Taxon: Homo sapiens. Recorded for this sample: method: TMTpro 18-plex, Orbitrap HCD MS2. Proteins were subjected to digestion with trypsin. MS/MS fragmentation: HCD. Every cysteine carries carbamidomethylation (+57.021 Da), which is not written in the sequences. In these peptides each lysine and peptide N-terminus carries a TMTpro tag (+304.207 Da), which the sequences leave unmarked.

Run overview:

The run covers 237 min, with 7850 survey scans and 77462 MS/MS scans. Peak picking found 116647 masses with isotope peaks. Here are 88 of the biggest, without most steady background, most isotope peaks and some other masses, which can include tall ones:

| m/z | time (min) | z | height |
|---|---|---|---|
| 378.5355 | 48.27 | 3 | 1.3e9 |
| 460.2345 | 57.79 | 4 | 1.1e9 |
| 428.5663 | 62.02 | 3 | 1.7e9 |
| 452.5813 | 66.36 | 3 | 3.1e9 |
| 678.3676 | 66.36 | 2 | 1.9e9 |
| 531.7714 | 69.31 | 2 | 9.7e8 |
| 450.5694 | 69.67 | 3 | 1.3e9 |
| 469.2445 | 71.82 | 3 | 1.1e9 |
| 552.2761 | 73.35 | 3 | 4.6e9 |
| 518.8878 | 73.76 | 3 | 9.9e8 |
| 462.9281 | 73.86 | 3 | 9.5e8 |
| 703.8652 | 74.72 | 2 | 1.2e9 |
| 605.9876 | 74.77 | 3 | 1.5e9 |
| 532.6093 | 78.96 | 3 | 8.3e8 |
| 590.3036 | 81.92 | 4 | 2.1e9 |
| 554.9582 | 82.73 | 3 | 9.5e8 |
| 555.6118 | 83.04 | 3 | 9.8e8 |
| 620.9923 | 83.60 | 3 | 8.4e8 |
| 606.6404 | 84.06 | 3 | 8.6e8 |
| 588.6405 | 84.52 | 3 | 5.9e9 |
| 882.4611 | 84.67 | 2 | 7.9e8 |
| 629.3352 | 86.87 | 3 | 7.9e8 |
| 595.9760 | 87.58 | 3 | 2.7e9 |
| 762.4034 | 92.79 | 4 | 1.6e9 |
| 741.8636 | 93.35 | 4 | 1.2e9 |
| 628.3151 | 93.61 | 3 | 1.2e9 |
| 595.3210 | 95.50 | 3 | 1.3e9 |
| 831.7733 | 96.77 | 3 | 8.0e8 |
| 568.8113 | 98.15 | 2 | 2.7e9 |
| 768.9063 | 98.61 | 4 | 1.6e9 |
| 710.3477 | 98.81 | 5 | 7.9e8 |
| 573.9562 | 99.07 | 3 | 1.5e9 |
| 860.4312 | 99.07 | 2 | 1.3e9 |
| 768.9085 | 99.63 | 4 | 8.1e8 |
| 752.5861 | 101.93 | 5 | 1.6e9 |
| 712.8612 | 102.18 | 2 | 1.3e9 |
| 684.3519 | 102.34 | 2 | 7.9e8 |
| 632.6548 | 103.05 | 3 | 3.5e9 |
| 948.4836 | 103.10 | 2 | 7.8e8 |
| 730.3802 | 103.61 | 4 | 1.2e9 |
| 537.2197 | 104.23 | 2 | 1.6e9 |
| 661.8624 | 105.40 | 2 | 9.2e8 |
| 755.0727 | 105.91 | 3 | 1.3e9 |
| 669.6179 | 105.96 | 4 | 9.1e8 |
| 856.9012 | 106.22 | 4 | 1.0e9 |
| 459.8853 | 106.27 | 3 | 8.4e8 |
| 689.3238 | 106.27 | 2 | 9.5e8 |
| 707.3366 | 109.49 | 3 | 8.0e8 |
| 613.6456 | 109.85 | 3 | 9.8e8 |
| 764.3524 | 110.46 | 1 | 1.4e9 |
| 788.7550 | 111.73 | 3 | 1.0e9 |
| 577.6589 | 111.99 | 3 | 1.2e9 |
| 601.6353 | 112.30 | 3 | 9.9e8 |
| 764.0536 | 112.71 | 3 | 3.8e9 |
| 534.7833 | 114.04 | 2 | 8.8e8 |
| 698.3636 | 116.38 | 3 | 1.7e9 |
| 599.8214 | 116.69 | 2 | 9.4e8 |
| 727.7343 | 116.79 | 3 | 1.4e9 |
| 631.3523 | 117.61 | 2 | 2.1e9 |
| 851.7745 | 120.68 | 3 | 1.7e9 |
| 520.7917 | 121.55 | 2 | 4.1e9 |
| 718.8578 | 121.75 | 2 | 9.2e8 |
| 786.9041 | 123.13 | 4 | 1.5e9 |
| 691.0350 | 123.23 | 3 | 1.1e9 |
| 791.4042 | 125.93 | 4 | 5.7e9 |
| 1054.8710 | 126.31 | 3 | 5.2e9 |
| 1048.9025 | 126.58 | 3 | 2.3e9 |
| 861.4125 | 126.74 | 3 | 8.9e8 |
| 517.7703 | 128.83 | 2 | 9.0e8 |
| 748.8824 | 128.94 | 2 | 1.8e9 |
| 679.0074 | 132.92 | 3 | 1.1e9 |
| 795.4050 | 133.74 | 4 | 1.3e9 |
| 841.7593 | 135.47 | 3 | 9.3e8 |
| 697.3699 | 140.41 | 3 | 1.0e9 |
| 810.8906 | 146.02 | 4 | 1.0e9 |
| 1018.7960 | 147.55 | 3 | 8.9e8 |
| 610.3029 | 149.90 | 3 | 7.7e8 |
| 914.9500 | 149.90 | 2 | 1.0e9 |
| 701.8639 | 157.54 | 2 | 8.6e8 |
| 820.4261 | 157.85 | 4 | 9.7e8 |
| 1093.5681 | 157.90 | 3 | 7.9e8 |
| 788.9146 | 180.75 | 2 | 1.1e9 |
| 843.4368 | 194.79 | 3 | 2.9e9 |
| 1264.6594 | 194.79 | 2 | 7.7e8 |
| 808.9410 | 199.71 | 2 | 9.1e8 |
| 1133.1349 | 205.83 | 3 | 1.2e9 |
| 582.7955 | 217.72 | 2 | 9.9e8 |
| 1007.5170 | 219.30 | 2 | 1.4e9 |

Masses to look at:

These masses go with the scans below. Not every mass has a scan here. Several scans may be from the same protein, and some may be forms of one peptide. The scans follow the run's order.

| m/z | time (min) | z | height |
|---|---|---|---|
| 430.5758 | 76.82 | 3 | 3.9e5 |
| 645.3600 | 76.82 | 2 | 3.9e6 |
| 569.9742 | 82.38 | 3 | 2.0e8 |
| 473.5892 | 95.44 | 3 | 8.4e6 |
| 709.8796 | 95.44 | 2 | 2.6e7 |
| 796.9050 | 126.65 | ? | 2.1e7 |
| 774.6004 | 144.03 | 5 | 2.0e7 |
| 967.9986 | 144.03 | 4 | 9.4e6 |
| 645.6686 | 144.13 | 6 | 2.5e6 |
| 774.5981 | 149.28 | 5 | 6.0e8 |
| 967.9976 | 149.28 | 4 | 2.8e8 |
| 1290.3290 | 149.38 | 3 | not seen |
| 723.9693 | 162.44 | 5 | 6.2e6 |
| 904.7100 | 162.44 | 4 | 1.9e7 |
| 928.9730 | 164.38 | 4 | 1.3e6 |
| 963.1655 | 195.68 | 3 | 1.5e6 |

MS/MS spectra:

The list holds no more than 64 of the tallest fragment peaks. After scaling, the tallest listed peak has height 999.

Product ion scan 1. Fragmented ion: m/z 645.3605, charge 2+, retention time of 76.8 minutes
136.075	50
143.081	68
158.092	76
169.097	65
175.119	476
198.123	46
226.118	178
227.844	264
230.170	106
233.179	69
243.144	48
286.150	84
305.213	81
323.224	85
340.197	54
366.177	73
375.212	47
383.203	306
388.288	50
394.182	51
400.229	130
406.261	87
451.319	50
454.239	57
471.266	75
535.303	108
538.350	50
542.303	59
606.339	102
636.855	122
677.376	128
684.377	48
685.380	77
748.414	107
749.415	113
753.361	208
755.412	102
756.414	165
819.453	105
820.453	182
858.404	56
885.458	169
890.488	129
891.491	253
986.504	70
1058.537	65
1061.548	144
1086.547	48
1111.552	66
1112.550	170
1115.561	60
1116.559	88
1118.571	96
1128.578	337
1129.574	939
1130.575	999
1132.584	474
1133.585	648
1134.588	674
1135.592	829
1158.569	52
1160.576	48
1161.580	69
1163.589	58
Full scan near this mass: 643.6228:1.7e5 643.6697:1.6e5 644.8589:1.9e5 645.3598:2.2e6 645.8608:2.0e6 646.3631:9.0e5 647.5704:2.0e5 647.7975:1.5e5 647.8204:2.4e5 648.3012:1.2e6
What it could be:
  TEAAAAAPQR: high
Interpreted peaks:
136.075	50 = ?
143.081	68 = ?
158.092	76 = y(1)-17
169.097	65 = ?
175.119	476 = y(1)
198.123	46 = ?
226.118	178 = ?
227.844	264 = ?
230.170	106 = ?
233.179	69 = ?
243.144	48 = ?
286.150	84 = y(2)-17
305.213	81 = cleaved tag
323.224	85 = ?
340.197	54 = ?
366.177	73 = ?
375.212	47 = ?
383.203	306 = y(3)-17
388.288	50 = ?
394.182	51 = ?
400.229	130 = y(3)
406.261	87 = b(1)
451.319	50 = ?
454.239	57 = y(4)-17
471.266	75 = y(4)
535.303	108 = b(2)
538.350	50 = ?
542.303	59 = y(5)
606.339	102 = b(3)
636.855	122 = ?
677.376	128 = b(4)
684.377	48 = y(7)
685.380	77 = ?
748.414	107 = b(5)
749.415	113 = ?
753.361	208 = ?
755.412	102 = y(8)
756.414	165 = ?
819.453	105 = b(6)
820.453	182 = ?
858.404	56 = ?
885.458	169 = ?
890.488	129 = b(7)
891.491	253 = ?
986.504	70 = ?
1058.537	65 = ?
1061.548	144 = ?
1086.547	48 = ?
1111.552	66 = ?
1112.550	170 = ?
1115.561	60 = ?
1116.559	88 = ?
1118.571	96 = ?
1128.578	337 = ?
1129.574	939 = ?
1130.575	999 = ?
1132.584	474 = ?
1133.585	648 = ?
1134.588	674 = ?
1135.592	829 = ?
1158.569	52 = ?
1160.576	48 = ?
1161.580	69 = ?
1163.589	58 = ?

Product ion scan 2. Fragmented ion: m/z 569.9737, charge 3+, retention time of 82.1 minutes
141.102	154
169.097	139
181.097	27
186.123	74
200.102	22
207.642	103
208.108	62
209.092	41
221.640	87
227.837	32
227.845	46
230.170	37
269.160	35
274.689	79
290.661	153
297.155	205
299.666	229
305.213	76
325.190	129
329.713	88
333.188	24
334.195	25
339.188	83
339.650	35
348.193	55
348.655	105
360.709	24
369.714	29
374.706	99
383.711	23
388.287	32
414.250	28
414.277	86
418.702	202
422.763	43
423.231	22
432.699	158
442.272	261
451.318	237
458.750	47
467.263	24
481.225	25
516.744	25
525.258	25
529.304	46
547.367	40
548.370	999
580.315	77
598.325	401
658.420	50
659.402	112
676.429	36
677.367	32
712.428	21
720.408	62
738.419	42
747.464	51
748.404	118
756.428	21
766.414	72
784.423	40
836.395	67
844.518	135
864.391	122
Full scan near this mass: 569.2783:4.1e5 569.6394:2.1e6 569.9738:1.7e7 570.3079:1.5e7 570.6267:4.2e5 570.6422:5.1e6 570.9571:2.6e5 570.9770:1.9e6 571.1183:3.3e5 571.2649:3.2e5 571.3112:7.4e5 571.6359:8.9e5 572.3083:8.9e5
What it could be:
  HSS(ph)PAPAQPK: high
Interpreted peaks:
141.102	154 = internal PA-28
169.097	139 = internal PA
181.097	27 = ?
186.123	74 = ?
200.102	22 = internal AQ
207.642	103 = ?
208.108	62 = ?
209.092	41 = ?
221.640	87 = b(1)^2
227.837	32 = ?
227.845	46 = ?
230.170	37 = ?
269.160	35 = ?
274.689	79 = y(2)^2
290.661	153 = ?
297.155	205 = internal PAQ
299.666	229 = b(3)-98^2
305.213	76 = cleaved tag
325.190	129 = ?
329.713	88 = ?
333.188	24 = ?
334.195	25 = ?
339.188	83 = ?
339.650	35 = b(3)-18^2
348.193	55 = b(4)-98^2
348.655	105 = b(3)^2
360.709	24 = ?
369.714	29 = ?
374.706	99 = ?
383.711	23 = b(5)-98^2
388.287	32 = ?
414.250	28 = y(5)-17^2
414.277	86 = a(1)
418.702	202 = ?
422.763	43 = y(5)^2
423.231	22 = ?
432.699	158 = b(5)^2
442.272	261 = b(1)
451.318	237 = y(1)
458.750	47 = ?
467.263	24 = ?
481.225	25 = b(6)^2
516.744	25 = b(7)^2
525.258	25 = ?
529.304	46 = b(2)
547.367	40 = ?
548.370	999 = y(2)
580.315	77 = b(9)-98^2
598.325	401 = b(3)-98
658.420	50 = y(3)-18
659.402	112 = y(3)-17
676.429	36 = y(3)
677.367	32 = ?
712.428	21 = ?
720.408	62 = ?
738.419	42 = ?
747.464	51 = y(4)
748.404	118 = ?
756.428	21 = ?
766.414	72 = b(5)-98
784.423	40 = ?
836.395	67 = a(5)
844.518	135 = y(5)
864.391	122 = b(5)

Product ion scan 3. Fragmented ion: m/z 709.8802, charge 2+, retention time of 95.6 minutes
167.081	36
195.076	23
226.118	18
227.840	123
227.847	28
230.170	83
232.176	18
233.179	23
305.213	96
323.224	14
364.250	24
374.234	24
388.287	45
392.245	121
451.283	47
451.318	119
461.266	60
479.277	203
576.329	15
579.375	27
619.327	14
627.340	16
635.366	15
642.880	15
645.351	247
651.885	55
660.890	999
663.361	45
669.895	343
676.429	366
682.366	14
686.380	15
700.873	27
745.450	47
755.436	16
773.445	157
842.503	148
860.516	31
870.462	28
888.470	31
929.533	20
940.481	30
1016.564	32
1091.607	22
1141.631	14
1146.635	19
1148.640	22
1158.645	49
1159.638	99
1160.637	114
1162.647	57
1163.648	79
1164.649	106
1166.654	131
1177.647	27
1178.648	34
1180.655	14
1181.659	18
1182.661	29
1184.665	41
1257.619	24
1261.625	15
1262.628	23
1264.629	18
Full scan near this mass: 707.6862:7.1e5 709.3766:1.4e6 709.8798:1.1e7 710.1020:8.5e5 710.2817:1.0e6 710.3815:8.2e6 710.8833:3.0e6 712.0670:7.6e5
What it could be:
  SSPS(ph)PQK: fairly high
Interpreted peaks:
167.081	36 = ?
195.076	23 = ?
226.118	18 = internal PQ
227.840	123 = ?
227.847	28 = ?
230.170	83 = ?
232.176	18 = ?
233.179	23 = ?
305.213	96 = cleaved tag
323.224	14 = ?
364.250	24 = a(1)
374.234	24 = ?
388.287	45 = ?
392.245	121 = b(1)
451.283	47 = a(2)
451.318	119 = y(1)
461.266	60 = b(2)-18
479.277	203 = b(2)
576.329	15 = b(3)
579.375	27 = y(2)
619.327	14 = ?
627.340	16 = ?
635.366	15 = ?
642.880	15 = ?
645.351	247 = b(4)-98
651.885	55 = ?
660.890	999 = prec-98^2
663.361	45 = ?
669.895	343 = ?
676.429	366 = y(3)
682.366	14 = ?
686.380	15 = ?
700.873	27 = prec-18^2
745.450	47 = y(4)-98
755.436	16 = ?
773.445	157 = ?
842.503	148 = y(5)-98
860.516	31 = ?
870.462	28 = b(6)-98
888.470	31 = ?
929.533	20 = y(6)-98
940.481	30 = y(5)
1016.564	32 = ?
1091.607	22 = ?
1141.631	14 = ?
1146.635	19 = ?
1148.640	22 = ?
1158.645	49 = ?
1159.638	99 = ?
1160.637	114 = ?
1162.647	57 = ?
1163.648	79 = ?
1164.649	106 = ?
1166.654	131 = ?
1177.647	27 = ?
1178.648	34 = ?
1180.655	14 = ?
1181.659	18 = ?
1182.661	29 = ?
1184.665	41 = ?
1257.619	24 = ?
1261.625	15 = ?
1262.628	23 = ?
1264.629	18 = ?

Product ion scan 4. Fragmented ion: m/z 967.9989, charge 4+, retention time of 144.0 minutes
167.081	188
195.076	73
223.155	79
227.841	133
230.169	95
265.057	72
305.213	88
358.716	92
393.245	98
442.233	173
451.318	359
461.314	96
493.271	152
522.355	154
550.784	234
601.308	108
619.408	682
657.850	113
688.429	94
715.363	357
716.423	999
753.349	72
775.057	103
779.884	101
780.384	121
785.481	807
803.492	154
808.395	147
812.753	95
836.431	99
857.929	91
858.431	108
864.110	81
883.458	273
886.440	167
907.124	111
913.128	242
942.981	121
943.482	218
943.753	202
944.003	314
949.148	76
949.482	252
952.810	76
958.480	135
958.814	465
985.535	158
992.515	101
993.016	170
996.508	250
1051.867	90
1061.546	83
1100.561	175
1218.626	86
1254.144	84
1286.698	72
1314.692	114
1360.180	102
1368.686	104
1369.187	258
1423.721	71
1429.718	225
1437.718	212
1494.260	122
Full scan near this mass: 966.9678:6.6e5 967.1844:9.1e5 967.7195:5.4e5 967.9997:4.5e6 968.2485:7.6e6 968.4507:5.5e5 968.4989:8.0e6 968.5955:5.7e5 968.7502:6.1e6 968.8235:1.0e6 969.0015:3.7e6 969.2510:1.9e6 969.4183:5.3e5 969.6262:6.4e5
What it could be:
  RPTPNDDTLDEGVGLVHSNIATEHIPS(ph)PAK: high
Interpreted peaks:
167.081	188 = ?
195.076	73 = ?
223.155	79 = ?
227.841	133 = ?
230.169	95 = ?
265.057	72 = internal PS(ph)
305.213	88 = cleaved tag
358.716	92 = ?
393.245	98 = y(5)-98^2
442.233	173 = y(5)^2
451.318	359 = y(1)
461.314	96 = b(1)
493.271	152 = b(6)^2
522.355	154 = y(2)
550.784	234 = b(7)^2
601.308	108 = b(8)^2
619.408	682 = y(3)
657.850	113 = b(9)^2
688.429	94 = y(4)-98
715.363	357 = b(10)^2
716.423	999 = ?
753.349	72 = ?
775.057	103 = ?
779.884	101 = b(11)^2
780.384	121 = b(11)^2 iso1
785.481	807 = y(5)-98
803.492	154 = ?
808.395	147 = b(12)^2
812.753	95 = ?
836.431	99 = ?
857.929	91 = b(13)^2
858.431	108 = b(13)^2 iso1
864.110	81 = ?
883.458	273 = y(5)
886.440	167 = b(14)^2
907.124	111 = ?
913.128	242 = ?
942.981	121 = b(15)^2
943.482	218 = y(14)^2
943.753	202 = ?
944.003	314 = ?
949.148	76 = ?
949.482	252 = ?
952.810	76 = ?
958.480	135 = b(24)^3
958.814	465 = ?
985.535	158 = b(6)
992.515	101 = b(16)^2
993.016	170 = y(15)^2
996.508	250 = ?
1051.867	90 = ?
1061.546	83 = ?
1100.561	175 = b(7)
1218.626	86 = ?
1254.144	84 = ?
1286.698	72 = a(9)
1314.692	114 = b(9)
1360.180	102 = b(23)-17^2
1368.686	104 = b(23)^2
1369.187	258 = b(23)^2 iso1
1423.721	71 = ?
1429.718	225 = b(10)
1437.718	212 = ?
1494.260	122 = ?

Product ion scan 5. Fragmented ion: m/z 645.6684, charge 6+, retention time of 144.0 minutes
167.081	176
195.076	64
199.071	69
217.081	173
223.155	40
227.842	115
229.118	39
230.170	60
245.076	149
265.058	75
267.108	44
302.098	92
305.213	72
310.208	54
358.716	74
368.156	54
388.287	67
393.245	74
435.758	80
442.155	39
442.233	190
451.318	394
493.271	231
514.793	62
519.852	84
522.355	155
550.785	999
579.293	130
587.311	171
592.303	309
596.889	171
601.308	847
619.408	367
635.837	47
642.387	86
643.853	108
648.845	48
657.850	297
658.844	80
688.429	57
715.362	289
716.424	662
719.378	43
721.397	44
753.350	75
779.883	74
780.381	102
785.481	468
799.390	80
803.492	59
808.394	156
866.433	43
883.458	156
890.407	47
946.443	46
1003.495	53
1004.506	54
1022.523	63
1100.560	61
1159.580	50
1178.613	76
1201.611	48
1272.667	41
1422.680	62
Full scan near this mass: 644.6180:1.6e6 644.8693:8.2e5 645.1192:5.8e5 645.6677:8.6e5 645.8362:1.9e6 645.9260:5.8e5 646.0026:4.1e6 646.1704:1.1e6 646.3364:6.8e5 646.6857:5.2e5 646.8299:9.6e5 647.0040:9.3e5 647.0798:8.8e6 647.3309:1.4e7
Same neutral mass as scan 4, at another charge and at about the same time. The peaks in common include that scan's b(10)^2, b(11)^2, b(12)^2, y(1), y(2), y(3), y(5) and y(5)^2.
What it could be:
  RPTPNDDTLDEGVGLVHSNIATEHIPS(ph)PAK: fairly high
Interpreted peaks:
167.081	176 = ?
195.076	64 = ?
199.071	69 = internal DT-18
217.081	173 = internal DT
223.155	40 = ?
227.842	115 = ?
229.118	39 = internal LD
230.170	60 = ?
245.076	149 = internal DE
265.058	75 = internal PS(ph)
267.108	44 = internal EH
302.098	92 = internal DEG
305.213	72 = cleaved tag
310.208	54 = y(3)^2
358.716	74 = ?
368.156	54 = internal TEH
388.287	67 = ?
393.245	74 = y(5)-98^2
435.758	80 = b(5)^2
442.155	39 = internal PNDD
442.233	190 = y(5)^2
451.318	394 = y(1)
493.271	231 = b(6)^2
514.793	62 = ?
519.852	84 = ?
522.355	155 = y(2)
550.785	999 = b(7)^2
579.293	130 = ?
587.311	171 = ?
592.303	309 = b(8)-18^2
596.889	171 = ?
601.308	847 = b(8)^2
619.408	367 = y(3)
635.837	47 = ?
642.387	86 = b(3)-17
643.853	108 = ?
648.845	48 = b(9)-18^2
657.850	297 = b(9)^2
658.844	80 = ?
688.429	57 = y(4)-98
715.362	289 = b(10)^2
716.424	662 = ?
719.378	43 = ?
721.397	44 = ?
753.350	75 = ?
779.883	74 = b(11)^2
780.381	102 = b(11)^2 iso1
785.481	468 = y(5)-98
799.390	80 = b(12)-18^2
803.492	59 = ?
808.394	156 = b(12)^2
866.433	43 = y(5)-17
883.458	156 = y(5)
890.407	47 = ?
946.443	46 = ?
1003.495	53 = ?
1004.506	54 = ?
1022.523	63 = ?
1100.560	61 = b(7)
1159.580	50 = ?
1178.613	76 = ?
1201.611	48 = b(8)
1272.667	41 = ?
1422.680	62 = ?

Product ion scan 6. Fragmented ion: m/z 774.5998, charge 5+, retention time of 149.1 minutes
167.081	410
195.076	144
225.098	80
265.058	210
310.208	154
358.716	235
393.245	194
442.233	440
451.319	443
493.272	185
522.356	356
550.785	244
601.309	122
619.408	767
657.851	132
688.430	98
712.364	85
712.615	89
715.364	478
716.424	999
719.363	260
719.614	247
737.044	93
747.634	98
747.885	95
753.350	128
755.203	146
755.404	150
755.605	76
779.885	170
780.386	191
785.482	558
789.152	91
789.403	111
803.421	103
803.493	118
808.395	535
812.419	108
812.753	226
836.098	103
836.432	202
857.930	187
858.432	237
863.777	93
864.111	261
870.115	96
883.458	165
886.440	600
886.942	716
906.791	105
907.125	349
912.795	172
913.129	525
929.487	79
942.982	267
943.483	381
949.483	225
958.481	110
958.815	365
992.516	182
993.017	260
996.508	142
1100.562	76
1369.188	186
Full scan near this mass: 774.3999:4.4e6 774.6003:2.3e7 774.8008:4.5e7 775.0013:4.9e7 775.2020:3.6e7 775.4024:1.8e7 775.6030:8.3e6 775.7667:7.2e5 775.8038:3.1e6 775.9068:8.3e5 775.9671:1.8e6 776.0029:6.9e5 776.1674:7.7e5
Same neutral mass as scan 4, in a different charge state, but 5 min later. The peaks in common include scan 4's b(24)^3, y(1), y(2), y(3), y(5), y(5)^2, y(14)^2 and y(15)^2.
What it could be:
  RPTPNDDTLDEGVGLVHSNIATEHIPS(ph)PAK: high
Interpreted peaks:
167.081	410 = ?
195.076	144 = ?
225.098	80 = internal HS
265.058	210 = internal PS(ph)
310.208	154 = y(3)^2
358.716	235 = ?
393.245	194 = y(5)-98^2
442.233	440 = y(5)^2
451.319	443 = y(1)
493.272	185 = b(6)^2
522.356	356 = y(2)
550.785	244 = b(7)^2
601.309	122 = b(8)^2
619.408	767 = y(3)
657.851	132 = b(9)^2
688.430	98 = y(4)-98
712.364	85 = ?
712.615	89 = ?
715.364	478 = b(10)^2
716.424	999 = ?
719.363	260 = ?
719.614	247 = ?
737.044	93 = ?
747.634	98 = ?
747.885	95 = ?
753.350	128 = ?
755.203	146 = ?
755.404	150 = ?
755.605	76 = ?
779.885	170 = b(11)^2
780.386	191 = b(11)^2 iso1
785.482	558 = y(5)-98
789.152	91 = ?
789.403	111 = ?
803.421	103 = ?
803.493	118 = ?
808.395	535 = b(12)^2
812.419	108 = b(20)^3
812.753	226 = b(20)^3 iso1
836.098	103 = b(21)^3
836.432	202 = b(21)^3 iso1
857.930	187 = b(13)^2
858.432	237 = b(13)^2 iso1
863.777	93 = ?
864.111	261 = ?
870.115	96 = ?
883.458	165 = y(5)
886.440	600 = b(14)^2
886.942	716 = b(14)^2 iso1
906.791	105 = ?
907.125	349 = ?
912.795	172 = b(23)^3
913.129	525 = b(23)^3 iso1
929.487	79 = ?
942.982	267 = b(15)^2
943.483	381 = y(14)^2
949.483	225 = ?
958.481	110 = b(24)^3
958.815	365 = b(24)^3 iso1
992.516	182 = b(16)^2
993.017	260 = y(15)^2
996.508	142 = ?
1100.562	76 = b(7)
1369.188	186 = ?

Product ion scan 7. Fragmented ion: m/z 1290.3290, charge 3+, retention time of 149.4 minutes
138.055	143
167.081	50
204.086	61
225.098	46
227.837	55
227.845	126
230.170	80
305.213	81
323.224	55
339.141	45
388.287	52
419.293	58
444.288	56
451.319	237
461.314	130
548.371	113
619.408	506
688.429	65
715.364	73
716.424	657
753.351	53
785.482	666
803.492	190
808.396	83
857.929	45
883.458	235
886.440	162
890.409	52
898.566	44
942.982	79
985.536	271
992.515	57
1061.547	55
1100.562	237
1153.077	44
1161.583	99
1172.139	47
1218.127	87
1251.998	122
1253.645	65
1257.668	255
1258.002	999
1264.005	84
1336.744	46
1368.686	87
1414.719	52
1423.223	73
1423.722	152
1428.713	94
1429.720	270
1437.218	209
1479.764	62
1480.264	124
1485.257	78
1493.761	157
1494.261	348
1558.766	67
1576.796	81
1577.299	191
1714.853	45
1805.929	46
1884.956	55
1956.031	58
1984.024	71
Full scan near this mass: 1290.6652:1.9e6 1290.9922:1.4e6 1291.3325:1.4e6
Same neutral mass as scan 4, in a different charge state, but 5 min later. Recurring here: that scan's b(13)^2, b(14)^2, b(15)^2, b(16)^2, b(23)^2, y(1), y(3) and y(5).
What it could be:
  RPTPNDDTLDEGVGLVHSNIATEHIPS(ph)PAK: high
Interpreted peaks:
138.055	143 = ?
167.081	50 = ?
204.086	61 = ?
225.098	46 = internal HS
227.837	55 = ?
227.845	126 = ?
230.170	80 = ?
305.213	81 = cleaved tag
323.224	55 = ?
339.141	45 = internal HSN
388.287	52 = ?
419.293	58 = ?
444.288	56 = ?
451.319	237 = y(1)
461.314	130 = b(1)
548.371	113 = ?
619.408	506 = y(3)
688.429	65 = y(4)-98
715.364	73 = b(10)^2
716.424	657 = ?
753.351	53 = ?
785.482	666 = y(5)-98
803.492	190 = ?
808.396	83 = b(12)^2
857.929	45 = b(13)^2
883.458	235 = y(5)
886.440	162 = b(14)^2
890.409	52 = ?
898.566	44 = y(6)-98
942.982	79 = b(15)^2
985.536	271 = b(6)
992.515	57 = b(16)^2
1061.547	55 = ?
1100.562	237 = b(7)
1153.077	44 = b(19)-17^2
1161.583	99 = b(19)^2
1172.139	47 = ?
1218.127	87 = b(20)^2
1251.998	122 = ?
1253.645	65 = b(21)^2
1257.668	255 = prec-98^3
1258.002	999 = prec-98^3 iso1
1264.005	84 = ?
1336.744	46 = y(10)-98
1368.686	87 = b(23)^2
1414.719	52 = ?
1423.223	73 = ?
1423.722	152 = ?
1428.713	94 = b(24)-17^2
1429.720	270 = b(10)
1437.218	209 = b(24)^2
1479.764	62 = ?
1480.264	124 = ?
1485.257	78 = b(25)-17^2
1493.761	157 = b(25)^2
1494.261	348 = b(25)^2 iso1
1558.766	67 = b(11)
1576.796	81 = b(27)-98^2
1577.299	191 = b(27)-98^2 iso1
1714.853	45 = b(13)
1805.929	46 = ?
1884.956	55 = b(15)
1956.031	58 = a(16)
1984.024	71 = b(16)

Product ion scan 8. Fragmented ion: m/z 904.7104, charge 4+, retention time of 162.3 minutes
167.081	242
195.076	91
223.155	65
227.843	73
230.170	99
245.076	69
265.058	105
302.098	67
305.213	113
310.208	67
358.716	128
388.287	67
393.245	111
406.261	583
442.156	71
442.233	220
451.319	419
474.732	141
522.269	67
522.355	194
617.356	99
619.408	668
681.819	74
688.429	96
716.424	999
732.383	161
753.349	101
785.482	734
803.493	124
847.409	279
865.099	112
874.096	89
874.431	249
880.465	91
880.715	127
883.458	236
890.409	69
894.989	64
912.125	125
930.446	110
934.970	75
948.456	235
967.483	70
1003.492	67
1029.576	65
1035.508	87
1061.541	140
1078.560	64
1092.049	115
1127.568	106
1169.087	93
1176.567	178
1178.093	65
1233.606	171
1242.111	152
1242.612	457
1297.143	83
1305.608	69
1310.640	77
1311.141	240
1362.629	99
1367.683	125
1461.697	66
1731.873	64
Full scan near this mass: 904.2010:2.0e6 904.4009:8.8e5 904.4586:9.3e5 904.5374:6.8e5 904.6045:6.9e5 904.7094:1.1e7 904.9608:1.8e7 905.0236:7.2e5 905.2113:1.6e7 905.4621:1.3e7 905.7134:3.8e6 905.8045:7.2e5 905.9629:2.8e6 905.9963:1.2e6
Relative to scan 6, this peptide measures about 253.15 Da lighter. Shared peaks include that scan's y(1), y(2), y(3), y(3)^2, y(5) and y(5)^2. Moved by the same mass, divided by the ion's charge: that scan's b(7) to 847.409 (b(5) here), b(24)^3 to 874.096 (b(22)^3 here).
What it could be:
  TPNDDTLDEGVGLVHSNIATEHIPS(ph)PAK: high
Interpreted peaks:
167.081	242 = ?
195.076	91 = ?
223.155	65 = ?
227.843	73 = ?
230.170	99 = ?
245.076	69 = internal DE
265.058	105 = internal PS(ph)
302.098	67 = internal DEG
305.213	113 = cleaved tag
310.208	67 = y(3)^2
358.716	128 = ?
388.287	67 = ?
393.245	111 = y(5)-98^2
406.261	583 = b(1)
442.156	71 = internal PNDD
442.233	220 = y(5)^2
451.319	419 = y(1)
474.732	141 = ?
522.269	67 = ?
522.355	194 = y(2)
617.356	99 = b(3)
619.408	668 = y(3)
681.819	74 = ?
688.429	96 = y(4)-98
716.424	999 = ?
732.383	161 = b(4)
753.349	101 = ?
785.482	734 = y(5)-98
803.493	124 = ?
847.409	279 = b(5)
865.099	112 = ?
874.096	89 = b(22)^3
874.431	249 = b(22)^3 iso1
880.465	91 = ?
880.715	127 = ?
883.458	236 = y(5)
890.409	69 = ?
894.989	64 = ?
912.125	125 = ?
930.446	110 = b(6)-18
934.970	75 = y(14)-17^2
948.456	235 = b(6)
967.483	70 = ?
1003.492	67 = ?
1029.576	65 = ?
1035.508	87 = ?
1061.541	140 = b(7)
1078.560	64 = ?
1092.049	115 = ?
1127.568	106 = ?
1169.087	93 = b(20)-17^2
1176.567	178 = b(8)
1178.093	65 = ?
1233.606	171 = b(21)-17^2
1242.111	152 = b(21)^2
1242.612	457 = ?
1297.143	83 = ?
1305.608	69 = b(9)
1310.640	77 = b(22)^2
1311.141	240 = ?
1362.629	99 = b(10)
1367.683	125 = ?
1461.697	66 = b(11)
1731.873	64 = y(13)-17

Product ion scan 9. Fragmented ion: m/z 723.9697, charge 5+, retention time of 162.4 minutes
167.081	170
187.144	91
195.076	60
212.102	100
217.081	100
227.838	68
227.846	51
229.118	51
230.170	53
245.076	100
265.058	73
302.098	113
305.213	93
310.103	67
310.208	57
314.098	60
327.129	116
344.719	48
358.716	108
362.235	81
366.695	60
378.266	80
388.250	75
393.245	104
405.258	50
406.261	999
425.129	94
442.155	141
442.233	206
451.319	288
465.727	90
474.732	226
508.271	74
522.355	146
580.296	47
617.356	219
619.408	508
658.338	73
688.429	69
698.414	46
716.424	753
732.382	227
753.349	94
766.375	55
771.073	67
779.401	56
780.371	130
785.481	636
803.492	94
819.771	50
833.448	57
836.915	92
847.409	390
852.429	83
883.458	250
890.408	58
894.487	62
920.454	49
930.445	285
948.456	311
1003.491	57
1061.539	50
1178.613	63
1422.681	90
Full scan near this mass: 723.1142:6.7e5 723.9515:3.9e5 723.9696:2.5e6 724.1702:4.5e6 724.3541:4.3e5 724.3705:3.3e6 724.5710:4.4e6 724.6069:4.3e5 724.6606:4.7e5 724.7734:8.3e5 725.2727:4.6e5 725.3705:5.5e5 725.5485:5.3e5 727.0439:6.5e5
Same neutral mass as scan 8, in a different charge state and at about the same time. Recurring here: that scan's b(6), b(7), y(1), y(2), y(3), y(3)^2, y(5) and y(5)^2.
What it could be:
  TPNDDTLDEGVGLVHSNIATEHIPS(ph)PAK: fairly high
Interpreted peaks:
167.081	170 = ?
187.144	91 = ?
195.076	60 = ?
212.102	100 = internal PN
217.081	100 = internal DT
227.838	68 = ?
227.846	51 = ?
229.118	51 = internal LD
230.170	53 = ?
245.076	100 = internal DE
265.058	73 = internal PS(ph)
302.098	113 = internal DEG
305.213	93 = cleaved tag
310.103	67 = ?
310.208	57 = y(3)^2
314.098	60 = ?
327.129	116 = internal PND
344.719	48 = y(4)-98^2
358.716	108 = ?
362.235	81 = ?
366.695	60 = ?
378.266	80 = a(1)
388.250	75 = ?
393.245	104 = y(5)-98^2
405.258	50 = ?
406.261	999 = b(1)
425.129	94 = ?
442.155	141 = internal PNDD
442.233	206 = y(5)^2
451.319	288 = y(1)
465.727	90 = ?
474.732	226 = ?
508.271	74 = ?
522.355	146 = y(2)
580.296	47 = ?
617.356	219 = b(3)
619.408	508 = y(3)
658.338	73 = ?
688.429	69 = y(4)-98
698.414	46 = ?
716.424	753 = ?
732.382	227 = b(4)
753.349	94 = ?
766.375	55 = ?
771.073	67 = y(19)^3
779.401	56 = ?
780.371	130 = ?
785.481	636 = y(5)-98
803.492	94 = ?
819.771	50 = ?
833.448	57 = ?
836.915	92 = ?
847.409	390 = b(5)
852.429	83 = y(21)^3
883.458	250 = y(5)
890.408	58 = ?
894.487	62 = y(14)-98^2
920.454	49 = ?
930.445	285 = b(6)-18
948.456	311 = b(6)
1003.491	57 = ?
1061.539	50 = b(7)
1178.613	63 = ?
1422.681	90 = ?

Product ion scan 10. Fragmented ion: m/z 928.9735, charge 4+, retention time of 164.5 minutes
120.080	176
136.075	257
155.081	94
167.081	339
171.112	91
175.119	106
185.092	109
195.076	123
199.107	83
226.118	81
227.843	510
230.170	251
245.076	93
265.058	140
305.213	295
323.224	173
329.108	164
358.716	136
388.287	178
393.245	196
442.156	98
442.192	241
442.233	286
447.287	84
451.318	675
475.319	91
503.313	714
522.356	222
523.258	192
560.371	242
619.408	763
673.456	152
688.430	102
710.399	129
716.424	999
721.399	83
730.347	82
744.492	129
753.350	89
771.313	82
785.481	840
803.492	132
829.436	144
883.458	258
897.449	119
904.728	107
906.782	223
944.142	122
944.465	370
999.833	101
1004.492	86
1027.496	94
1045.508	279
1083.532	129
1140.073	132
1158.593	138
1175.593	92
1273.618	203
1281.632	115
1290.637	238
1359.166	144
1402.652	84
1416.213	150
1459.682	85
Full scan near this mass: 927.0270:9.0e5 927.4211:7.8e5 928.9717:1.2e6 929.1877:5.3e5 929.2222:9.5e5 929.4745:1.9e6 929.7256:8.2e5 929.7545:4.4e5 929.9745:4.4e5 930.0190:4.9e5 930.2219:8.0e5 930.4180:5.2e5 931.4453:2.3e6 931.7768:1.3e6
Compared with scan 8, this peptide measures about 97.05 Da heavier. The peaks in common include scan 8's y(1), y(2), y(3), y(5) and y(5)^2. Shifted by that mass: that scan's b(1) to 503.313 (b(2) here), b(4) to 829.436 (b(5) here), b(5) to 944.465 (b(6) here), b(6) to 1045.508 (b(7) here), b(7) to 1158.593 (b(8) here).
What it could be:
  PTPNDDTLDEGVGLVHSNIATEHIPS(ph)PAK: high
Interpreted peaks:
120.080	176 = ?
136.075	257 = ?
155.081	94 = ?
167.081	339 = ?
171.112	91 = internal GL
175.119	106 = ?
185.092	109 = ?
195.076	123 = ?
199.107	83 = internal TP
226.118	81 = ?
227.843	510 = ?
230.170	251 = ?
245.076	93 = internal DE
265.058	140 = internal PS(ph)
305.213	295 = cleaved tag
323.224	173 = ?
329.108	164 = ?
358.716	136 = ?
388.287	178 = ?
393.245	196 = y(5)-98^2
442.156	98 = internal PNDD
442.192	241 = ?
442.233	286 = y(5)^2
447.287	84 = ?
451.318	675 = y(1)
475.319	91 = a(2)
503.313	714 = b(2)
522.356	222 = y(2)
523.258	192 = ?
560.371	242 = ?
619.408	763 = y(3)
673.456	152 = ?
688.430	102 = y(4)-98
710.399	129 = ?
716.424	999 = ?
721.399	83 = ?
730.347	82 = ?
744.492	129 = ?
753.350	89 = ?
771.313	82 = ?
785.481	840 = y(5)-98
803.492	132 = ?
829.436	144 = b(5)
883.458	258 = y(5)
897.449	119 = ?
904.728	107 = ?
906.782	223 = ?
944.142	122 = b(24)^3
944.465	370 = b(6)
999.833	101 = ?
1004.492	86 = ?
1027.496	94 = b(7)-18
1045.508	279 = b(7)
1083.532	129 = b(18)^2
1140.073	132 = b(19)^2
1158.593	138 = b(8)
1175.593	92 = b(20)^2
1273.618	203 = b(9)
1281.632	115 = b(22)-18^2
1290.637	238 = b(22)^2
1359.166	144 = b(23)^2
1402.652	84 = b(10)
1416.213	150 = ?
1459.682	85 = b(11)

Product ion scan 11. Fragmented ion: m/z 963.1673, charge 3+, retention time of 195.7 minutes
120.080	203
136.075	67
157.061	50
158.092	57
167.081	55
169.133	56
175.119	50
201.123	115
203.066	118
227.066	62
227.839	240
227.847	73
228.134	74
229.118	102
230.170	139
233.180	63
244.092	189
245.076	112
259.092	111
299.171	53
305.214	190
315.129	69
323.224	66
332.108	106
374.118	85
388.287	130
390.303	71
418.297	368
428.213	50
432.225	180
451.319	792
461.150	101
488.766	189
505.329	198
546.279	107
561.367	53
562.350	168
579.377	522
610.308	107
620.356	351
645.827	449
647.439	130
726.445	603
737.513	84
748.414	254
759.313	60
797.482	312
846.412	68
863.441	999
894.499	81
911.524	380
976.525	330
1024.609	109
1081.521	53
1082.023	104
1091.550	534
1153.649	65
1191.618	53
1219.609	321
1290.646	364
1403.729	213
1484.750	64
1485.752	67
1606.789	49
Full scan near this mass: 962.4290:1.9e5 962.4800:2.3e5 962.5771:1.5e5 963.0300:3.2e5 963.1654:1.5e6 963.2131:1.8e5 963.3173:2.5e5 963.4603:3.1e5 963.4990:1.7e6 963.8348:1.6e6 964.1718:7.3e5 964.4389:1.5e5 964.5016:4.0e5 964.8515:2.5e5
What it could be:
  LSDQDLDQALSDEELNAFQK: high
Interpreted peaks:
120.080	203 = F immonium
136.075	67 = ?
157.061	50 = ?
158.092	57 = ?
167.081	55 = ?
169.133	56 = ?
175.119	50 = ?
201.123	115 = internal LS
203.066	118 = internal SD
227.066	62 = internal DE-18
227.839	240 = ?
227.847	73 = ?
228.134	74 = internal LN
229.118	102 = internal DL
230.170	139 = ?
233.180	63 = ?
244.092	189 = internal DQ
245.076	112 = internal DE
259.092	111 = internal EE
299.171	53 = internal LNA
305.214	190 = cleaved tag
315.129	69 = internal DQA
323.224	66 = ?
332.108	106 = internal SDE
374.118	85 = internal DEE
388.287	130 = ?
390.303	71 = a(1)
418.297	368 = b(1)
428.213	50 = internal LDQA
432.225	180 = ?
451.319	792 = y(1)
461.150	101 = internal SDEE
488.766	189 = ?
505.329	198 = b(2)
546.279	107 = ?
561.367	53 = y(2)-18
562.350	168 = y(2)-17
579.377	522 = y(2)
610.308	107 = ?
620.356	351 = b(3)
645.827	449 = ?
647.439	130 = ?
726.445	603 = y(3)
737.513	84 = ?
748.414	254 = b(4)
759.313	60 = ?
797.482	312 = y(4)
846.412	68 = b(5)-17
863.441	999 = b(5)
894.499	81 = y(5)-17
911.524	380 = y(5)
976.525	330 = b(6)
1024.609	109 = y(6)
1081.521	53 = ?
1082.023	104 = ?
1091.550	534 = b(7)
1153.649	65 = y(7)
1191.618	53 = a(8)
1219.609	321 = b(8)
1290.646	364 = b(9)
1403.729	213 = b(10)
1484.750	64 = y(10)
1485.752	67 = y(10) iso1
1606.789	49 = ?

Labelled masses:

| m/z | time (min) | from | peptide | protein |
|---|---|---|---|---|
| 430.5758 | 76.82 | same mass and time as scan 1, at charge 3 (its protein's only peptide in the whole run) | TEAAAAAPQR | BAG3 (rests on one peptide) |
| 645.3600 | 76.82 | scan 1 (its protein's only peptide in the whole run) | TEAAAAAPQR | BAG3 (rests on one peptide) |
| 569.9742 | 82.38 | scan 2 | HSS(ph)PAPAQPK | USP31 |
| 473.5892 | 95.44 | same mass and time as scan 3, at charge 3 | SSPS(ph)PQK | USP31 (or a close relative) |
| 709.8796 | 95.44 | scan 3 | SSPS(ph)PQK | USP31 (or a close relative) |
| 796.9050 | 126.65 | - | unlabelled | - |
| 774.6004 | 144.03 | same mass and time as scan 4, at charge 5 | RPTPNDDTLDEGVGLVHSNIATEHIPS(ph)PAK | HMGCS1 |
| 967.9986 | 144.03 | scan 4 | RPTPNDDTLDEGVGLVHSNIATEHIPS(ph)PAK | HMGCS1 |
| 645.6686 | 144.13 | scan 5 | RPTPNDDTLDEGVGLVHSNIATEHIPS(ph)PAK | HMGCS1 |
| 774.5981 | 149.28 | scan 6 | RPTPNDDTLDEGVGLVHSNIATEHIPS(ph)PAK | HMGCS1 |
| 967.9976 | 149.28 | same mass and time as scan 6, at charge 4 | RPTPNDDTLDEGVGLVHSNIATEHIPS(ph)PAK | HMGCS1 |
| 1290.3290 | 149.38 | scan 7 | RPTPNDDTLDEGVGLVHSNIATEHIPS(ph)PAK | HMGCS1 |
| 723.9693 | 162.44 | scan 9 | TPNDDTLDEGVGLVHSNIATEHIPS(ph)PAK | HMGCS1 |
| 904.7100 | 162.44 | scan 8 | TPNDDTLDEGVGLVHSNIATEHIPS(ph)PAK | HMGCS1 |
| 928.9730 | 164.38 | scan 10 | PTPNDDTLDEGVGLVHSNIATEHIPS(ph)PAK | HMGCS1 |
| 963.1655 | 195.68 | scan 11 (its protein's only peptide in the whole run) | LSDQDLDQALSDEELNAFQK | RHOT2 (rests on one peptide) |

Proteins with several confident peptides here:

- Scans 2 and 3: 2 peptides of Ubiquitin carboxyl-terminal hydrolase 31 (USP31, Q70CQ4). These scans cover residues 1087-1096 and 1108-1114 of its 1352 residues. 1 of the peptides could also come from a close relative.
- Scans 4, 5, 6, 7, 8, 9 and 10: 3 peptides of Hydroxymethylglutaryl-CoA synthase, cytoplasmic (HMGCS1, Q01581). These scans cover residues 469-498 of its 520 residues.